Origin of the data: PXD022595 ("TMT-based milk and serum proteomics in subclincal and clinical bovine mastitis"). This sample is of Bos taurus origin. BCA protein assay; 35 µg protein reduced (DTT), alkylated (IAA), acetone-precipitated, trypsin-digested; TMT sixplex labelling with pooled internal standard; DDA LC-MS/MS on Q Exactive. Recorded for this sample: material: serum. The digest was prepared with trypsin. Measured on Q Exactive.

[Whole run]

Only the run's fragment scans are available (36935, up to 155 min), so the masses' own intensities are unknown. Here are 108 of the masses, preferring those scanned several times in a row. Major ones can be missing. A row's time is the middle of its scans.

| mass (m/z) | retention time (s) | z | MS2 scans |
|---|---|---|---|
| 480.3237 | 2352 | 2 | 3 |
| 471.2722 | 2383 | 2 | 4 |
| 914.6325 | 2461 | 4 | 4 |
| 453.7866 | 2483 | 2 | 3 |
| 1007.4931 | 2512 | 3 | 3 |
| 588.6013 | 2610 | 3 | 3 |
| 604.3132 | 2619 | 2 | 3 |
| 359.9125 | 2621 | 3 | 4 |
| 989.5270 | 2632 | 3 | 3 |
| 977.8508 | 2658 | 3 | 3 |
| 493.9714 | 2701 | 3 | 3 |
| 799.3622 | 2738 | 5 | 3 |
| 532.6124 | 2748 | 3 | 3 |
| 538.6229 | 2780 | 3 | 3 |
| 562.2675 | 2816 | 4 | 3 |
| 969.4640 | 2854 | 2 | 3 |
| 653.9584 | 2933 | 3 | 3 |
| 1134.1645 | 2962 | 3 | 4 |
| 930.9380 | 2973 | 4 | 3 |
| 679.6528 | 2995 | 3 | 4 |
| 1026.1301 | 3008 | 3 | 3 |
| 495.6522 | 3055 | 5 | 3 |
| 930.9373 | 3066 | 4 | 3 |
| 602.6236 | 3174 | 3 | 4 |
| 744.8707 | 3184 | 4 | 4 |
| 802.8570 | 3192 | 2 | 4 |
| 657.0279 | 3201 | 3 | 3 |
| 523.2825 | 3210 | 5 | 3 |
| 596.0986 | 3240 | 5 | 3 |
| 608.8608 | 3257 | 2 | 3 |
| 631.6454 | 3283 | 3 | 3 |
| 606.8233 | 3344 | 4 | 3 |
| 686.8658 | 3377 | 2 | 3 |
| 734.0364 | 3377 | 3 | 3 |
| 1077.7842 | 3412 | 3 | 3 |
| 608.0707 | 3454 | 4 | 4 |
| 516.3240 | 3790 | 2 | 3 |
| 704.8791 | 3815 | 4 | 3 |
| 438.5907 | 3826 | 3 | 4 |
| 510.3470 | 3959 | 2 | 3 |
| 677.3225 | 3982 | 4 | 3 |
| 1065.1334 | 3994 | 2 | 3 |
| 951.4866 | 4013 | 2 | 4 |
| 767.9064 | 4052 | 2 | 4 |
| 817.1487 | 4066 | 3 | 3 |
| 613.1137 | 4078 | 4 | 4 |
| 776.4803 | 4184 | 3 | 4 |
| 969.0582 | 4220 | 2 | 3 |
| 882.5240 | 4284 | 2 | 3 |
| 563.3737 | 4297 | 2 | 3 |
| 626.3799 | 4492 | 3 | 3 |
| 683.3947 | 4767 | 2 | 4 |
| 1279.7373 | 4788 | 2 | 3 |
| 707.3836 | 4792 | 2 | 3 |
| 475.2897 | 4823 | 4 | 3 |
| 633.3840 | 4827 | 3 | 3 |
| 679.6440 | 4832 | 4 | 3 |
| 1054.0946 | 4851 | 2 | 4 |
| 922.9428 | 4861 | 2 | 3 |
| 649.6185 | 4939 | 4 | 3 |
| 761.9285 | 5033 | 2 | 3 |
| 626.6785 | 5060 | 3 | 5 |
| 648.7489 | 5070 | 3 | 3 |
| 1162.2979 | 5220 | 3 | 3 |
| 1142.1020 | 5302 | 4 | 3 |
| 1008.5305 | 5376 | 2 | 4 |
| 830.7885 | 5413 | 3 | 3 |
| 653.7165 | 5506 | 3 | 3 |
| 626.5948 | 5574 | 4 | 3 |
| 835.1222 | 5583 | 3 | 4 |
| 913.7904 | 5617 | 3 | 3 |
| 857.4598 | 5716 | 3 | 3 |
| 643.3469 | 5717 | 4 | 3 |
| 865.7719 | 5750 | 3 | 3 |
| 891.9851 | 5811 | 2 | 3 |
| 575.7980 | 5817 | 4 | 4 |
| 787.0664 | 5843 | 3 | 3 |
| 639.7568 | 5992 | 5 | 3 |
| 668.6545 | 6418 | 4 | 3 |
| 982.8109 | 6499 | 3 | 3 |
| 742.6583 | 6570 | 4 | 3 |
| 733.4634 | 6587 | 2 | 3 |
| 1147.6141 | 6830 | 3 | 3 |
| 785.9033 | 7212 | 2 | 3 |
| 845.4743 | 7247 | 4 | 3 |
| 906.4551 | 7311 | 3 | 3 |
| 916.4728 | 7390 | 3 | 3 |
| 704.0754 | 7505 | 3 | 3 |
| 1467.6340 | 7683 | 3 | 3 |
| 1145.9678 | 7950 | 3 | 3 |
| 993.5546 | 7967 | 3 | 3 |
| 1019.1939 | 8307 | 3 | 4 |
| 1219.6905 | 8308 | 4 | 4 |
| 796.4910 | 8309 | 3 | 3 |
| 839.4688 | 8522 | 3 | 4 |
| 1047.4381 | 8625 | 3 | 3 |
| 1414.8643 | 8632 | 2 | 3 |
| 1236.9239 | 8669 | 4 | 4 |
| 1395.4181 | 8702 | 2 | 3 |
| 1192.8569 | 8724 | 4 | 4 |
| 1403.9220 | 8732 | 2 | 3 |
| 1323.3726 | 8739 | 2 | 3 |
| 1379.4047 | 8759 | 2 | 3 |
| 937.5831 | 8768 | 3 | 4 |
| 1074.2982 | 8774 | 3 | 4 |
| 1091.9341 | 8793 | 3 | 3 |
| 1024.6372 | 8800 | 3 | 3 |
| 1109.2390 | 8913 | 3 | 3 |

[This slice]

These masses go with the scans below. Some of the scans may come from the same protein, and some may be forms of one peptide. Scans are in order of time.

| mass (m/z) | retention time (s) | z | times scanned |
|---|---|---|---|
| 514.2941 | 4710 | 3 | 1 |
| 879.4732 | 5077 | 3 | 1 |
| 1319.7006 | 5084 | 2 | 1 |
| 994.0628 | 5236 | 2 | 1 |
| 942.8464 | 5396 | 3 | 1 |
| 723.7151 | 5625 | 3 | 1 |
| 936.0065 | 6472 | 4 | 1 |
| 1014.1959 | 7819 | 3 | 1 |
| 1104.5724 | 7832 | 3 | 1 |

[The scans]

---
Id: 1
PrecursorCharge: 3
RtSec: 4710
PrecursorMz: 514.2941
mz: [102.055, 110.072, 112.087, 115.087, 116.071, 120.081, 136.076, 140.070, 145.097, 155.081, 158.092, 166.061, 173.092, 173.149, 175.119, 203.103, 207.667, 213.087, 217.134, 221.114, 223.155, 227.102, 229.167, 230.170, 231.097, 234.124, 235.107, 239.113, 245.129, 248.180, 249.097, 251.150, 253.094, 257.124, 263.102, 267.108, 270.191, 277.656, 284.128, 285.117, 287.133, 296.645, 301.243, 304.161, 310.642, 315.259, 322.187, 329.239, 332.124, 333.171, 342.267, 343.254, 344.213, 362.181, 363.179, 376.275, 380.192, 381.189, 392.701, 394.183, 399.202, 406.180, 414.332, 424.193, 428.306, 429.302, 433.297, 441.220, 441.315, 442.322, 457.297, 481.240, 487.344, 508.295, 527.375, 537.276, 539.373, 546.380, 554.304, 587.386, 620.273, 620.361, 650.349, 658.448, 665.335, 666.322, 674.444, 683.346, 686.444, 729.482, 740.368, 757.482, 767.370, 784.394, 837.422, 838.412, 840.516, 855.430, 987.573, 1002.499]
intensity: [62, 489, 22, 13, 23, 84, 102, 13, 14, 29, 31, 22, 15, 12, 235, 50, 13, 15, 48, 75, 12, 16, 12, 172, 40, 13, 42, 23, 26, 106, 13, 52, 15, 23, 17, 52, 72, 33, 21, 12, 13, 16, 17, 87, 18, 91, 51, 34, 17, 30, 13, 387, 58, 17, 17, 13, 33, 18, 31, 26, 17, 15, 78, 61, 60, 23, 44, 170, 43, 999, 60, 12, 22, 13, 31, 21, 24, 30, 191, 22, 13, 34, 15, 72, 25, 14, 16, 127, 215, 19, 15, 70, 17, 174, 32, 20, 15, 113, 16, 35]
Sequence: (tmt)-LVPFATELHER, probability 0.99
Peak identities: immonium E = 102.055, immonium H = 110.072, immonium R-NH3 = 112.087, immonium F = 120.081, int AT-CO = 145.097, int AT-H2O = 155.081, y1-NH3 = 158.092, int AT = 173.092, y1 = 175.119, int TE-CO = 203.103, int TE-H2O = 213.087, int PF-CO = 217.134, y3++ = 221.114, int LH-CO = 223.155, intact tag = 230.170, int TE = 231.097, int HE-CO = 239.113, int PF = 245.129, int HE-H2O = 249.097, int LH = 251.150, int HE = 267.108, y4++ = 277.656, y2-NH3 = 287.133, y2 = 304.161, a1 = 315.259, y5-H2O++ = 333.171, b1 = 343.254, int ELH-H2O = 362.181, int ELH = 380.192, y6++ = 392.701, a2 = 414.332, y3-NH3 = 424.193, y3 = 441.220, b2 = 442.322, int TELH = 481.240, parent-H2O+++ = 508.295, y4-NH3 = 537.276, b3 = 539.373, y4 = 554.304, a4 = 658.448, y5-H2O = 665.335, y5-NH3 = 666.322, y5 = 683.346, b4 = 686.444, a5 = 729.482, b5 = 757.482, y6-NH3 = 767.370, y6 = 784.394, y7-H2O = 837.422, y7-NH3 = 838.412, b6-H2O = 840.516, y7 = 855.430, b7 = 987.573, y8 = 1002.499

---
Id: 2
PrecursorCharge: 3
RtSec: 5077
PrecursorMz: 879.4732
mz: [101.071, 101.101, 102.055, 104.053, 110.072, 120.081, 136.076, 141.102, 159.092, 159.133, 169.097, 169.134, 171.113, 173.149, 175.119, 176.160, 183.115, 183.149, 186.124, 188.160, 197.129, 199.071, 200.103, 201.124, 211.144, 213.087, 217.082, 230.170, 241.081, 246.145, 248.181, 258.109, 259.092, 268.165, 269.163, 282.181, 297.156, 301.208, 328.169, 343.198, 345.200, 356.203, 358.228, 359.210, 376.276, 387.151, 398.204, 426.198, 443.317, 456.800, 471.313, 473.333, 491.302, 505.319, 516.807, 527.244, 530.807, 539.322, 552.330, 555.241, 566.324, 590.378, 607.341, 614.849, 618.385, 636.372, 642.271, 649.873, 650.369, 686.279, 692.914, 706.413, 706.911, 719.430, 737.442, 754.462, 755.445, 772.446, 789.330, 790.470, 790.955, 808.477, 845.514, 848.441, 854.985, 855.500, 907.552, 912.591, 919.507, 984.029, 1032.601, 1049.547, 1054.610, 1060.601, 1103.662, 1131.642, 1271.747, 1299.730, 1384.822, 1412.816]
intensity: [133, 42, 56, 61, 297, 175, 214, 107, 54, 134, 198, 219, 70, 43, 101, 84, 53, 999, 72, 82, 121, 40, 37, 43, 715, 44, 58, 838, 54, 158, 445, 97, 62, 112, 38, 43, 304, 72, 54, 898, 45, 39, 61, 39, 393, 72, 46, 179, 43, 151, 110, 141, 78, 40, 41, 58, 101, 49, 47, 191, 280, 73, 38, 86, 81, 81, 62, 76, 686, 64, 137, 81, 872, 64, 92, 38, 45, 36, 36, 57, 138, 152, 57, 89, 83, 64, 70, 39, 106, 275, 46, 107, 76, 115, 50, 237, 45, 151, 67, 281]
Sequence: (tmt)-EK(tmt)ESQAPALPAQEEMPVPLGG, probability 0.99
Peak identities: immonium Q = 101.071, immonium E = 102.055, immonium M = 104.053, intact tag = 230.170, y3 = 246.145, int PLG = 268.165, int PAL = 282.181, int QAP = 297.156, int MPV = 328.169, y4 = 343.198, b1 = 359.210, int QEE = 387.151, int PAQE = 426.198, b5++ = 530.807, y6 = 539.322, int PAQEE = 555.241, b6++ = 566.324, b7++ = 614.849, b8++ = 650.369, int PAQEEM = 686.279, b9++ = 706.911, b10++ = 755.445, b11++ = 790.955, b3 = 845.514, b12++ = 854.985, b13++ = 919.507, b14++ = 984.029, b15++ = 1049.547, b5 = 1060.601, b6 = 1131.642, b8 = 1299.730, a9 = 1384.822, b9 = 1412.816

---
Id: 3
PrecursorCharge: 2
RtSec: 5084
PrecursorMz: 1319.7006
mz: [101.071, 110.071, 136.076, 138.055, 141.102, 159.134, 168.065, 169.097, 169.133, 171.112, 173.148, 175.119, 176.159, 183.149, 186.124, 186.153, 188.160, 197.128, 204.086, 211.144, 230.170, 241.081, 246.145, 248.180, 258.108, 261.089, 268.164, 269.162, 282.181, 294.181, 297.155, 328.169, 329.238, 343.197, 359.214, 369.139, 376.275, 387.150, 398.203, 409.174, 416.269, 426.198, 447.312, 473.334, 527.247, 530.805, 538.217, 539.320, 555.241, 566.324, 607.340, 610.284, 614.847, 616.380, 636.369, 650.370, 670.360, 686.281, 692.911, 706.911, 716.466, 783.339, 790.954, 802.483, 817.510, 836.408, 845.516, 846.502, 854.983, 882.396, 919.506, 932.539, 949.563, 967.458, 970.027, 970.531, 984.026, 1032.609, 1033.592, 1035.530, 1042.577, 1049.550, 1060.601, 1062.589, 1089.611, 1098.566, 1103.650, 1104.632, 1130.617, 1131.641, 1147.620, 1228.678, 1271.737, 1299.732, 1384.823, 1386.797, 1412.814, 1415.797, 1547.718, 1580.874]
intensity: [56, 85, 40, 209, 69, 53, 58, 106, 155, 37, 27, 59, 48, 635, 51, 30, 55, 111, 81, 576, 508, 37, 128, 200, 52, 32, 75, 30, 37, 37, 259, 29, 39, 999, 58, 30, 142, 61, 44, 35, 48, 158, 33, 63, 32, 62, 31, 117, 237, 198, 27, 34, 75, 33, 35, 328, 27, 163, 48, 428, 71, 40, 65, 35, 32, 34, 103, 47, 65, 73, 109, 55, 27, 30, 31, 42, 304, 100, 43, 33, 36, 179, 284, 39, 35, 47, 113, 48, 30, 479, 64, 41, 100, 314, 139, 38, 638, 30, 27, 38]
Sequence: (tmt)-EK(tmt)ESQAPALPAQEEMPVPLGG at M+2, probability 0.99
Peak identities: immonium Q = 101.071, intact tag = 230.170, y3 = 246.145, int PLG = 268.164, int PAL = 282.181, int PVP = 294.181, int QAP = 297.155, int MPV = 328.169, y4 = 343.197, b1 = 359.214, int QEE-H2O = 369.139, int QEE = 387.150, int PAQE = 426.198, y6 = 539.320, int PAQEE = 555.241, y7 = 670.360, int PAQEEM = 686.281, b2 = 716.466, b11++ = 790.954, a3 = 817.510, b3 = 845.516, b12++ = 854.983, b13++ = 919.506, b4 = 932.539, b14++ = 984.026, a5 = 1032.609, b15++ = 1049.550, b5 = 1060.601, a6 = 1103.650, b6 = 1131.641, b17++ = 1147.620, b7 = 1228.678, a8 = 1271.737, b8 = 1299.732, a9 = 1384.823, b9 = 1412.814

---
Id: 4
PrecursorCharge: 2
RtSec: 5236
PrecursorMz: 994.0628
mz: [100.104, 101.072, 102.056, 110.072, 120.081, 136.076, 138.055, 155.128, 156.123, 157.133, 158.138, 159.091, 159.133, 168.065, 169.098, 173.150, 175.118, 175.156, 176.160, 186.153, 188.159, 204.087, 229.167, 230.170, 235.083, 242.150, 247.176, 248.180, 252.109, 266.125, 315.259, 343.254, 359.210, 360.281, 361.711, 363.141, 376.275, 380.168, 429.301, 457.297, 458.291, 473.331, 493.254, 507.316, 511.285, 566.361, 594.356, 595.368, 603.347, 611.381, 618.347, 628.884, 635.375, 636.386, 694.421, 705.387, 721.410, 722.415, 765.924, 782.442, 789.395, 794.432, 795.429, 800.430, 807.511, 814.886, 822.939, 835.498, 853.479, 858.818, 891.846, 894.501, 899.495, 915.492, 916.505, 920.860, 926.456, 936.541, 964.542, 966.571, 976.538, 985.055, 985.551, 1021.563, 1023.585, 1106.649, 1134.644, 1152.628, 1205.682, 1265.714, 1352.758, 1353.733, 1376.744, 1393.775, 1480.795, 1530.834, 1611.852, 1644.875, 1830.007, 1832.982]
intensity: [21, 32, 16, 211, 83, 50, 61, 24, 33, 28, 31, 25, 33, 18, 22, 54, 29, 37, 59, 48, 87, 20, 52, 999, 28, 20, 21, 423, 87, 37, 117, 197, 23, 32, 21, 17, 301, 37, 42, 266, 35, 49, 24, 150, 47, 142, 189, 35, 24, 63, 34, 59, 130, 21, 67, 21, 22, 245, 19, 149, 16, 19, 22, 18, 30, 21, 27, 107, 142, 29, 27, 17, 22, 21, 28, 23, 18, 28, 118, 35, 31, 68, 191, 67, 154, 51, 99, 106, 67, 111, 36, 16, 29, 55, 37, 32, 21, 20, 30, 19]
Sequence: (tmt)-LNHQLEGLAFQMK(tmt), probability 0.99
Peak identities: immonium Q = 101.072, immonium E = 102.056, immonium H = 110.072, immonium F = 120.081, intact tag = 230.170, int QL = 242.150, int NH = 252.109, int HQ = 266.125, a1 = 315.259, b1 = 343.254, y1 = 376.275, int NHQ = 380.168, a2 = 429.301, b2 = 457.297, int NHQL = 493.254, y2 = 507.316, b7++ = 511.285, a3 = 566.361, b3 = 594.356, b9++ = 603.347, y3-NH3 = 618.347, y3 = 635.375, a4 = 694.421, b4-NH3 = 705.387, b4 = 722.415, y11++ = 765.924, y4 = 782.442, y12++ = 822.939, b5 = 835.498, y5 = 853.479, a6 = 936.541, b6 = 964.542, y6 = 966.571, parent-H2O++ = 985.055, parent-NH3++ = 985.551, b7 = 1021.563, y7 = 1023.585, a8 = 1106.649, b8 = 1134.644, y8 = 1152.628, b9 = 1205.682, y9 = 1265.714, b10 = 1352.758, y10-NH3 = 1376.744, y10 = 1393.775, y11 = 1530.834, b12 = 1611.852, y12 = 1644.875

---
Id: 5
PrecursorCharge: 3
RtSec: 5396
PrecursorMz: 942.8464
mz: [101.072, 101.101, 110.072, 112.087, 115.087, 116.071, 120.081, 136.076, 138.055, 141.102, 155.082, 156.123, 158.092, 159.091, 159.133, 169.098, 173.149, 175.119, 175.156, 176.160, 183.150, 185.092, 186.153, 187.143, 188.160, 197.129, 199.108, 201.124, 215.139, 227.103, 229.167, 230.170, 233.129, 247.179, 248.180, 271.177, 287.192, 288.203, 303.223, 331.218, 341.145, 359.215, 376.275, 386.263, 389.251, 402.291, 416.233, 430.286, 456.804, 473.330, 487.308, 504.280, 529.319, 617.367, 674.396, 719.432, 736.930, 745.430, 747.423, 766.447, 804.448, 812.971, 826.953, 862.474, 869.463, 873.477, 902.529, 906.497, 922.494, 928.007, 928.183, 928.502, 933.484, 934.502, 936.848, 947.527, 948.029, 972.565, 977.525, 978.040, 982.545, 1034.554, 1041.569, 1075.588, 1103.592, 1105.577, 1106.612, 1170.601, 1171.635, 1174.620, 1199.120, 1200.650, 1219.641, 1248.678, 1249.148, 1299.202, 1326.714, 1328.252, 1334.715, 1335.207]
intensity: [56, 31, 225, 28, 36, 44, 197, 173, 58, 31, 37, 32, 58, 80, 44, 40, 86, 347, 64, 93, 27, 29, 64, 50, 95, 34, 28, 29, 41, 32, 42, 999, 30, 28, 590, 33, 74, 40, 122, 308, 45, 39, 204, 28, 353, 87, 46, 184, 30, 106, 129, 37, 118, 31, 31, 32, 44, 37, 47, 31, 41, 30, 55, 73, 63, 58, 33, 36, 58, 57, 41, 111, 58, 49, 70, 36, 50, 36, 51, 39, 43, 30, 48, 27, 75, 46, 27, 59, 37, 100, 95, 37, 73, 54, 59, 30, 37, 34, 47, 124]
Sequence: (tmt)-TVGPYGETFNK(tmt)AMVQQLDTLR, probability 0.99
Peak identities: immonium Q = 101.072, immonium R-NH3 = 112.087, immonium F = 120.081, immonium Y = 136.076, int GP = 155.082, y1-NH3 = 158.092, y1 = 175.119, int TL-CO = 187.143, int TL-H2O = 197.129, int TL = 215.139, intact tag = 230.170, y2-NH3 = 271.177, y2 = 288.203, a1 = 303.223, b1 = 331.218, y3 = 389.251, a2 = 402.291, b2 = 430.286, b3 = 487.308, y4 = 504.280, y5 = 617.367, a5 = 719.432, y6 = 745.430, b5 = 747.423, y11++ = 766.447, b6 = 804.448, b11++ = 826.953, b12++ = 862.474, y7 = 873.477, b13++ = 928.007, b13++ iso1 = 928.502, b7 = 933.484, parent-H2O+++ = 936.848, y14++ = 947.527, y14++ iso1 = 948.029, y8 = 972.565, b14++ = 977.525, b8 = 1034.554, b15++ = 1041.569, y9 = 1103.592, b16++ = 1105.577, y18++ = 1170.601, y10 = 1174.620, y19++ = 1199.120, b18++ = 1219.641, y20++ = 1248.678, b20++ = 1326.714

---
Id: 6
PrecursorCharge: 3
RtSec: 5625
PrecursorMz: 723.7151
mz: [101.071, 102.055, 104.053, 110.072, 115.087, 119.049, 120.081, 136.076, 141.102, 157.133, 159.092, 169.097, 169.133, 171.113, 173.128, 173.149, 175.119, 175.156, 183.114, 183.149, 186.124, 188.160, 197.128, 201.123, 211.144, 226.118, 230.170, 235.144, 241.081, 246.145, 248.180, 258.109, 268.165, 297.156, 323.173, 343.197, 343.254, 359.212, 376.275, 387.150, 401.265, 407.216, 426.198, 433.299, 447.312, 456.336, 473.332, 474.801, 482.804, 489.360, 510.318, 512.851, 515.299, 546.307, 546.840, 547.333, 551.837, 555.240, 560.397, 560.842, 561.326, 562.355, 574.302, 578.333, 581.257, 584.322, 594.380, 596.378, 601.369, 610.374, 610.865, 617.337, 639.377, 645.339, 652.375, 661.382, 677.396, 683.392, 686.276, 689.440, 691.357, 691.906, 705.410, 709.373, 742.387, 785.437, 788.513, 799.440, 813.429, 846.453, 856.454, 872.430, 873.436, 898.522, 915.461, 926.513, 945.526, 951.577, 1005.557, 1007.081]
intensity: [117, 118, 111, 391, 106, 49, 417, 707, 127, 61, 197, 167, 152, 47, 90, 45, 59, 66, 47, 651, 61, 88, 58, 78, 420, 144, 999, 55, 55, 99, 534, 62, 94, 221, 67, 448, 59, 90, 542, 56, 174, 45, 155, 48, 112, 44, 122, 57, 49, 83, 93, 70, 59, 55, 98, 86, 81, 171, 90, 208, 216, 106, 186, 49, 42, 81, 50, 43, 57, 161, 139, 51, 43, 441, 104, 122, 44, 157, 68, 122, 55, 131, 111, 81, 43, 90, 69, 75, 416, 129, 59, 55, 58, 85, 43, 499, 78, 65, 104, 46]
Sequence: (tmt)-ESQAPALPAQEEM(ox)PVPLGG at M+3, probability 0.65; else (tmt)-ESQAPALPAQEEMP(ox)VPLGG at M+3, probability 0.05; else other, probability 0.30
Positional isomers that this scan does not fully resolve.
Peak identities (best match): immonium Q = 101.071, immonium E = 102.055, immonium M = 104.053, intact tag = 230.170, y3 = 246.145, y4 = 343.197, b1 = 359.212, a3 = 546.307, b3 = 574.302, b4 = 645.339, b5 = 742.387, a6 = 785.437, b6 = 813.429, a7 = 898.522, b7 = 926.513, b8-H2O = 1005.557

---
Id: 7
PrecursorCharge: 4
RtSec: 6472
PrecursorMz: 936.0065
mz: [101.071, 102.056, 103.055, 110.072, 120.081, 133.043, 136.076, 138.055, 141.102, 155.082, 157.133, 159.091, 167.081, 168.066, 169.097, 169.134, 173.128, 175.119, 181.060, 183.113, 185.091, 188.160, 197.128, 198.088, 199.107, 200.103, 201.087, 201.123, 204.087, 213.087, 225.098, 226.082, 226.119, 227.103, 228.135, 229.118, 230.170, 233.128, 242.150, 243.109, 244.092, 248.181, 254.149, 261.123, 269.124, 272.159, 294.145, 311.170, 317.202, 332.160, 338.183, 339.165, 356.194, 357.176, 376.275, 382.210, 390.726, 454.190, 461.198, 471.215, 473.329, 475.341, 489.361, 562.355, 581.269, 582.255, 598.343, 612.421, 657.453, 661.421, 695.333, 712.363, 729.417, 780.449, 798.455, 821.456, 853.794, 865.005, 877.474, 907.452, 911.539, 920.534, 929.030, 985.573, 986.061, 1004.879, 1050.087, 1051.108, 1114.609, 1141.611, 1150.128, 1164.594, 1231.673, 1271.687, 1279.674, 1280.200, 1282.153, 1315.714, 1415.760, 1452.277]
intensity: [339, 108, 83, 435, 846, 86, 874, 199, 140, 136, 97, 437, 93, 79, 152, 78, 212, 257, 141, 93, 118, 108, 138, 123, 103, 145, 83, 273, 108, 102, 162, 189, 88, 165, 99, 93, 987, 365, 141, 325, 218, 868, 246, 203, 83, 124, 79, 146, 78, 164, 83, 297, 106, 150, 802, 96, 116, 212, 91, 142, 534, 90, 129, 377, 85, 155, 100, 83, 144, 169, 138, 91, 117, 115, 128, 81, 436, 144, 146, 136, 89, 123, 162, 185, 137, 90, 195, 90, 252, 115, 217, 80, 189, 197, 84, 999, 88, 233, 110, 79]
Sequence: QNLDQLQASLAPYAEELQATVNQRVEELK(tmt)GR, probability 0.90
Peak identities: a1 = 101.071, immonium E = 102.056, immonium Y = 136.076, y1 = 175.119, b2-H2O = 225.098, b2-NH3 = 226.082, intact tag = 230.170, b2 = 243.109, int ASL-H2O = 254.149, int ASL = 272.159, int APY = 332.160, b3-H2O = 338.183, b3-NH3 = 339.165, b3 = 356.194, int LDQ = 357.176, b4-NH3 = 454.190, b4 = 471.215, b5-H2O = 581.269, b5-NH3 = 582.255, b6-NH3 = 695.333, b6 = 712.363, y10++ = 729.417, y19+++ = 821.456, y20+++ = 853.794, y13++ = 865.005, y21+++ = 877.474, y14-NH3++ = 920.534, y14++ = 929.030, y15++ = 985.573, y16++ = 1050.087, y17++ = 1114.609, y18-NH3++ = 1141.611, y18++ = 1150.128, b11-H2O = 1164.594, y19++ = 1231.673, y20-NH3++ = 1271.687, b12 = 1279.674, y20++ = 1280.200, y21++ = 1315.714, y23++ = 1415.760

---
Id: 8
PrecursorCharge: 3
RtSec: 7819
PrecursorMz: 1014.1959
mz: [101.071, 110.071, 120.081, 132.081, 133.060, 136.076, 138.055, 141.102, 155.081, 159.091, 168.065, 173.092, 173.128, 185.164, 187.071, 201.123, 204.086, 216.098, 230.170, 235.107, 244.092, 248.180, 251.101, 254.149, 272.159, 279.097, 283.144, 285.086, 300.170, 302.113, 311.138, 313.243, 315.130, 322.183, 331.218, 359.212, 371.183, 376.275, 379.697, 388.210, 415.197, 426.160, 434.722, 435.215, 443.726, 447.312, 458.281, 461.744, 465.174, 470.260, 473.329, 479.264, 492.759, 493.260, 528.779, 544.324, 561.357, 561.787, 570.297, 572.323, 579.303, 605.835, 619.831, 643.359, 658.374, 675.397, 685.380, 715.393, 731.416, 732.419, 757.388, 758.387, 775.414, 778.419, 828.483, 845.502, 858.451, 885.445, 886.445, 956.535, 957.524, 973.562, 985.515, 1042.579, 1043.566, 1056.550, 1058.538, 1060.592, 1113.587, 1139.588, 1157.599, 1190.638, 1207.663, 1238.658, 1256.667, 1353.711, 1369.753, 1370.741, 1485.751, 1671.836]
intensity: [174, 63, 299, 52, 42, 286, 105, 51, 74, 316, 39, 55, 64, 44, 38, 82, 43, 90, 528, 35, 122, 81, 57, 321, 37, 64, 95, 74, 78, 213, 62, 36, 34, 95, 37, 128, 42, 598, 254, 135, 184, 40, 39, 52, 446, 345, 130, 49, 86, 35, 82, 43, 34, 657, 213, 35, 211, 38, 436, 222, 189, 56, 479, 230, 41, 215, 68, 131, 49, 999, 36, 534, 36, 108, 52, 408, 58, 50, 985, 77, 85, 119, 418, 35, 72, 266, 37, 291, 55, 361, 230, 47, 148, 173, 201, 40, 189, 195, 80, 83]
Sequence: (tmt)-EVNADQVATVIWDYFSQLGNNAK(tmt), probability 0.99
Peak identities: immonium Q = 101.071, immonium F = 120.081, immonium Y = 136.076, int AT-H2O = 155.081, immonium W = 159.091, int AT = 173.092, int TV-CO = 173.128, int AD = 187.071, int TV = 201.123, int SQ = 216.098, intact tag = 230.170, int FS = 235.107, int DQ = 244.092, int DY-CO = 251.101, int VAT-H2O = 254.149, int VAT = 272.159, int DY = 279.097, int YF-CO = 283.144, int IW = 300.170, int WD = 302.113, int YF = 311.138, int ADQ = 315.130, a1 = 331.218, b1 = 359.212, y1 = 376.275, int IWD = 415.197, y2 = 447.312, b2 = 458.281, int WDY = 465.174, a3 = 544.324, y3 = 561.357, b3 = 572.323, b4 = 643.359, y4-NH3 = 658.374, y4 = 675.397, y5-NH3 = 715.393, y5 = 732.419, b5 = 758.387, y6-NH3 = 828.483, y6 = 845.502, a6 = 858.451, b6 = 886.445, y7-NH3 = 956.535, a7 = 957.524, y7 = 973.562, b7 = 985.515, y8-H2O = 1042.579, y8-NH3 = 1043.566, b8 = 1056.550, y8 = 1060.592, b9-H2O = 1139.588, b9 = 1157.599, y9-NH3 = 1190.638, y9 = 1207.663, b10-H2O = 1238.658, b10 = 1256.667, b11 = 1369.753, y11 = 1485.751, y12 = 1671.836

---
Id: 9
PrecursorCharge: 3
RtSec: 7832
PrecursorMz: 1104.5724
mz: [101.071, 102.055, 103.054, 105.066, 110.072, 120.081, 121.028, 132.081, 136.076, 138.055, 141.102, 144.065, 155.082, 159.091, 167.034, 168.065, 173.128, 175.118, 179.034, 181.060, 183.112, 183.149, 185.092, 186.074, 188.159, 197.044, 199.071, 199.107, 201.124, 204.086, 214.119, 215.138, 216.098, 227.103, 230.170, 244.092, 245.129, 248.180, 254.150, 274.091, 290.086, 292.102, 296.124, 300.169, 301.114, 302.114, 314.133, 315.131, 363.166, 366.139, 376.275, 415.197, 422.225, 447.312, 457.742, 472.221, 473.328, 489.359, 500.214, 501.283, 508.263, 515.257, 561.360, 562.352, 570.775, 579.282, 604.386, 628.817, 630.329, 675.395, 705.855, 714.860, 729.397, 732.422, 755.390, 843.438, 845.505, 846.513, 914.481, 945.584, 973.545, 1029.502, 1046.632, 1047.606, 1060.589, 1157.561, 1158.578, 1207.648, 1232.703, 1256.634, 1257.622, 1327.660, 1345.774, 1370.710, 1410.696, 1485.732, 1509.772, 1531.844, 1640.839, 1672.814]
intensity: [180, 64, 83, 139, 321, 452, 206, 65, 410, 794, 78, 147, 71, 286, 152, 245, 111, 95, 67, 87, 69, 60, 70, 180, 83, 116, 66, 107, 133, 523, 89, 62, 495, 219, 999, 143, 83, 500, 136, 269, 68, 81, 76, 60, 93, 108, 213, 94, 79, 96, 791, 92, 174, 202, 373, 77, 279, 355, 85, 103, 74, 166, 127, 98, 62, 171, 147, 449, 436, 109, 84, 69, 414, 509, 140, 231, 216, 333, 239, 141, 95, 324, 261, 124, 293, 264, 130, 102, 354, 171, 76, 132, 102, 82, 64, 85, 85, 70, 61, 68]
Against scan 8, the neutral mass is about 271.13 Da heavier. The peaks in common include scan 8's y3, y4, y5, y6, y7, y8, y9 and y11. Moved by the same mass: scan 8's b1 to 630.329 (b4 here), b2 to 729.397 (b5 here), b3 to 843.438 (b6 here), b4 to 914.481 (b7 here), b5 to 1029.502 (b8 here).
Sequence: (tmt)-AEAEVNADQVATVIWDYFSQLGNNAK(tmt), probability 0.99
Peak identities: immonium Q = 101.071, immonium E = 102.055, immonium F = 120.081, immonium Y = 136.076, immonium W = 159.091, intact tag = 230.170, int NAD = 301.114, int ADQ = 315.131, int FSQ = 363.166, y1 = 376.275, int IWD = 415.197, y2 = 447.312, b3 = 501.283, y3 = 561.360, b4 = 630.329, y4 = 675.395, b5 = 729.397, y5 = 732.422, b6 = 843.438, y6 = 845.505, b7 = 914.481, y7 = 973.545, b8 = 1029.502, y8 = 1060.589, b9 = 1157.561, y9 = 1207.648, b10 = 1256.634, b11 = 1327.660, y10 = 1370.710, b12-H2O = 1410.696, y11 = 1485.732, b13-H2O = 1509.772, b14 = 1640.839

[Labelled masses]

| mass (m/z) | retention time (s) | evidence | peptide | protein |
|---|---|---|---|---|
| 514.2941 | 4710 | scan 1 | (tmt)-LVPFATELHER | APOA4 |
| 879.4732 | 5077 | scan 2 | (tmt)-EK(tmt)ESQAPALPAQEEMPVPLGG | APOA4 |
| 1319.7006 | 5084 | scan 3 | (tmt)-EK(tmt)ESQAPALPAQEEMPVPLGG at M+2 | APOA4 |
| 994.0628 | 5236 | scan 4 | (tmt)-LNHQLEGLAFQMK(tmt) | APOA4 |
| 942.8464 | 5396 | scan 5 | (tmt)-TVGPYGETFNK(tmt)AMVQQLDTLR | APOA4 |
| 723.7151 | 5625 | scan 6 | (tmt)-ESQAPALPAQEEM(ox)PVPLGG at M+3 (uncertain) | APOA4, if the peptide is right |
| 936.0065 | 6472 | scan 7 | QNLDQLQASLAPYAEELQATVNQRVEELK(tmt)GR | APOA4 |
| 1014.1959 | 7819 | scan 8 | (tmt)-EVNADQVATVIWDYFSQLGNNAK(tmt) | APOA4 |
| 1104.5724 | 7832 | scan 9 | (tmt)-AEAEVNADQVATVIWDYFSQLGNNAK(tmt) | APOA4 |

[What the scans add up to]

- Scans 1, 2, 3, 4, 5, 7, 8 and 9: 7 peptides of Apolipoprotein A-IV (APOA4, Q32PJ2). These scans cover residues 18-43, 80-90, 170-200, 234-246, 306-326 and 360-380 of its 380 residues. Scan 6 may belong here too.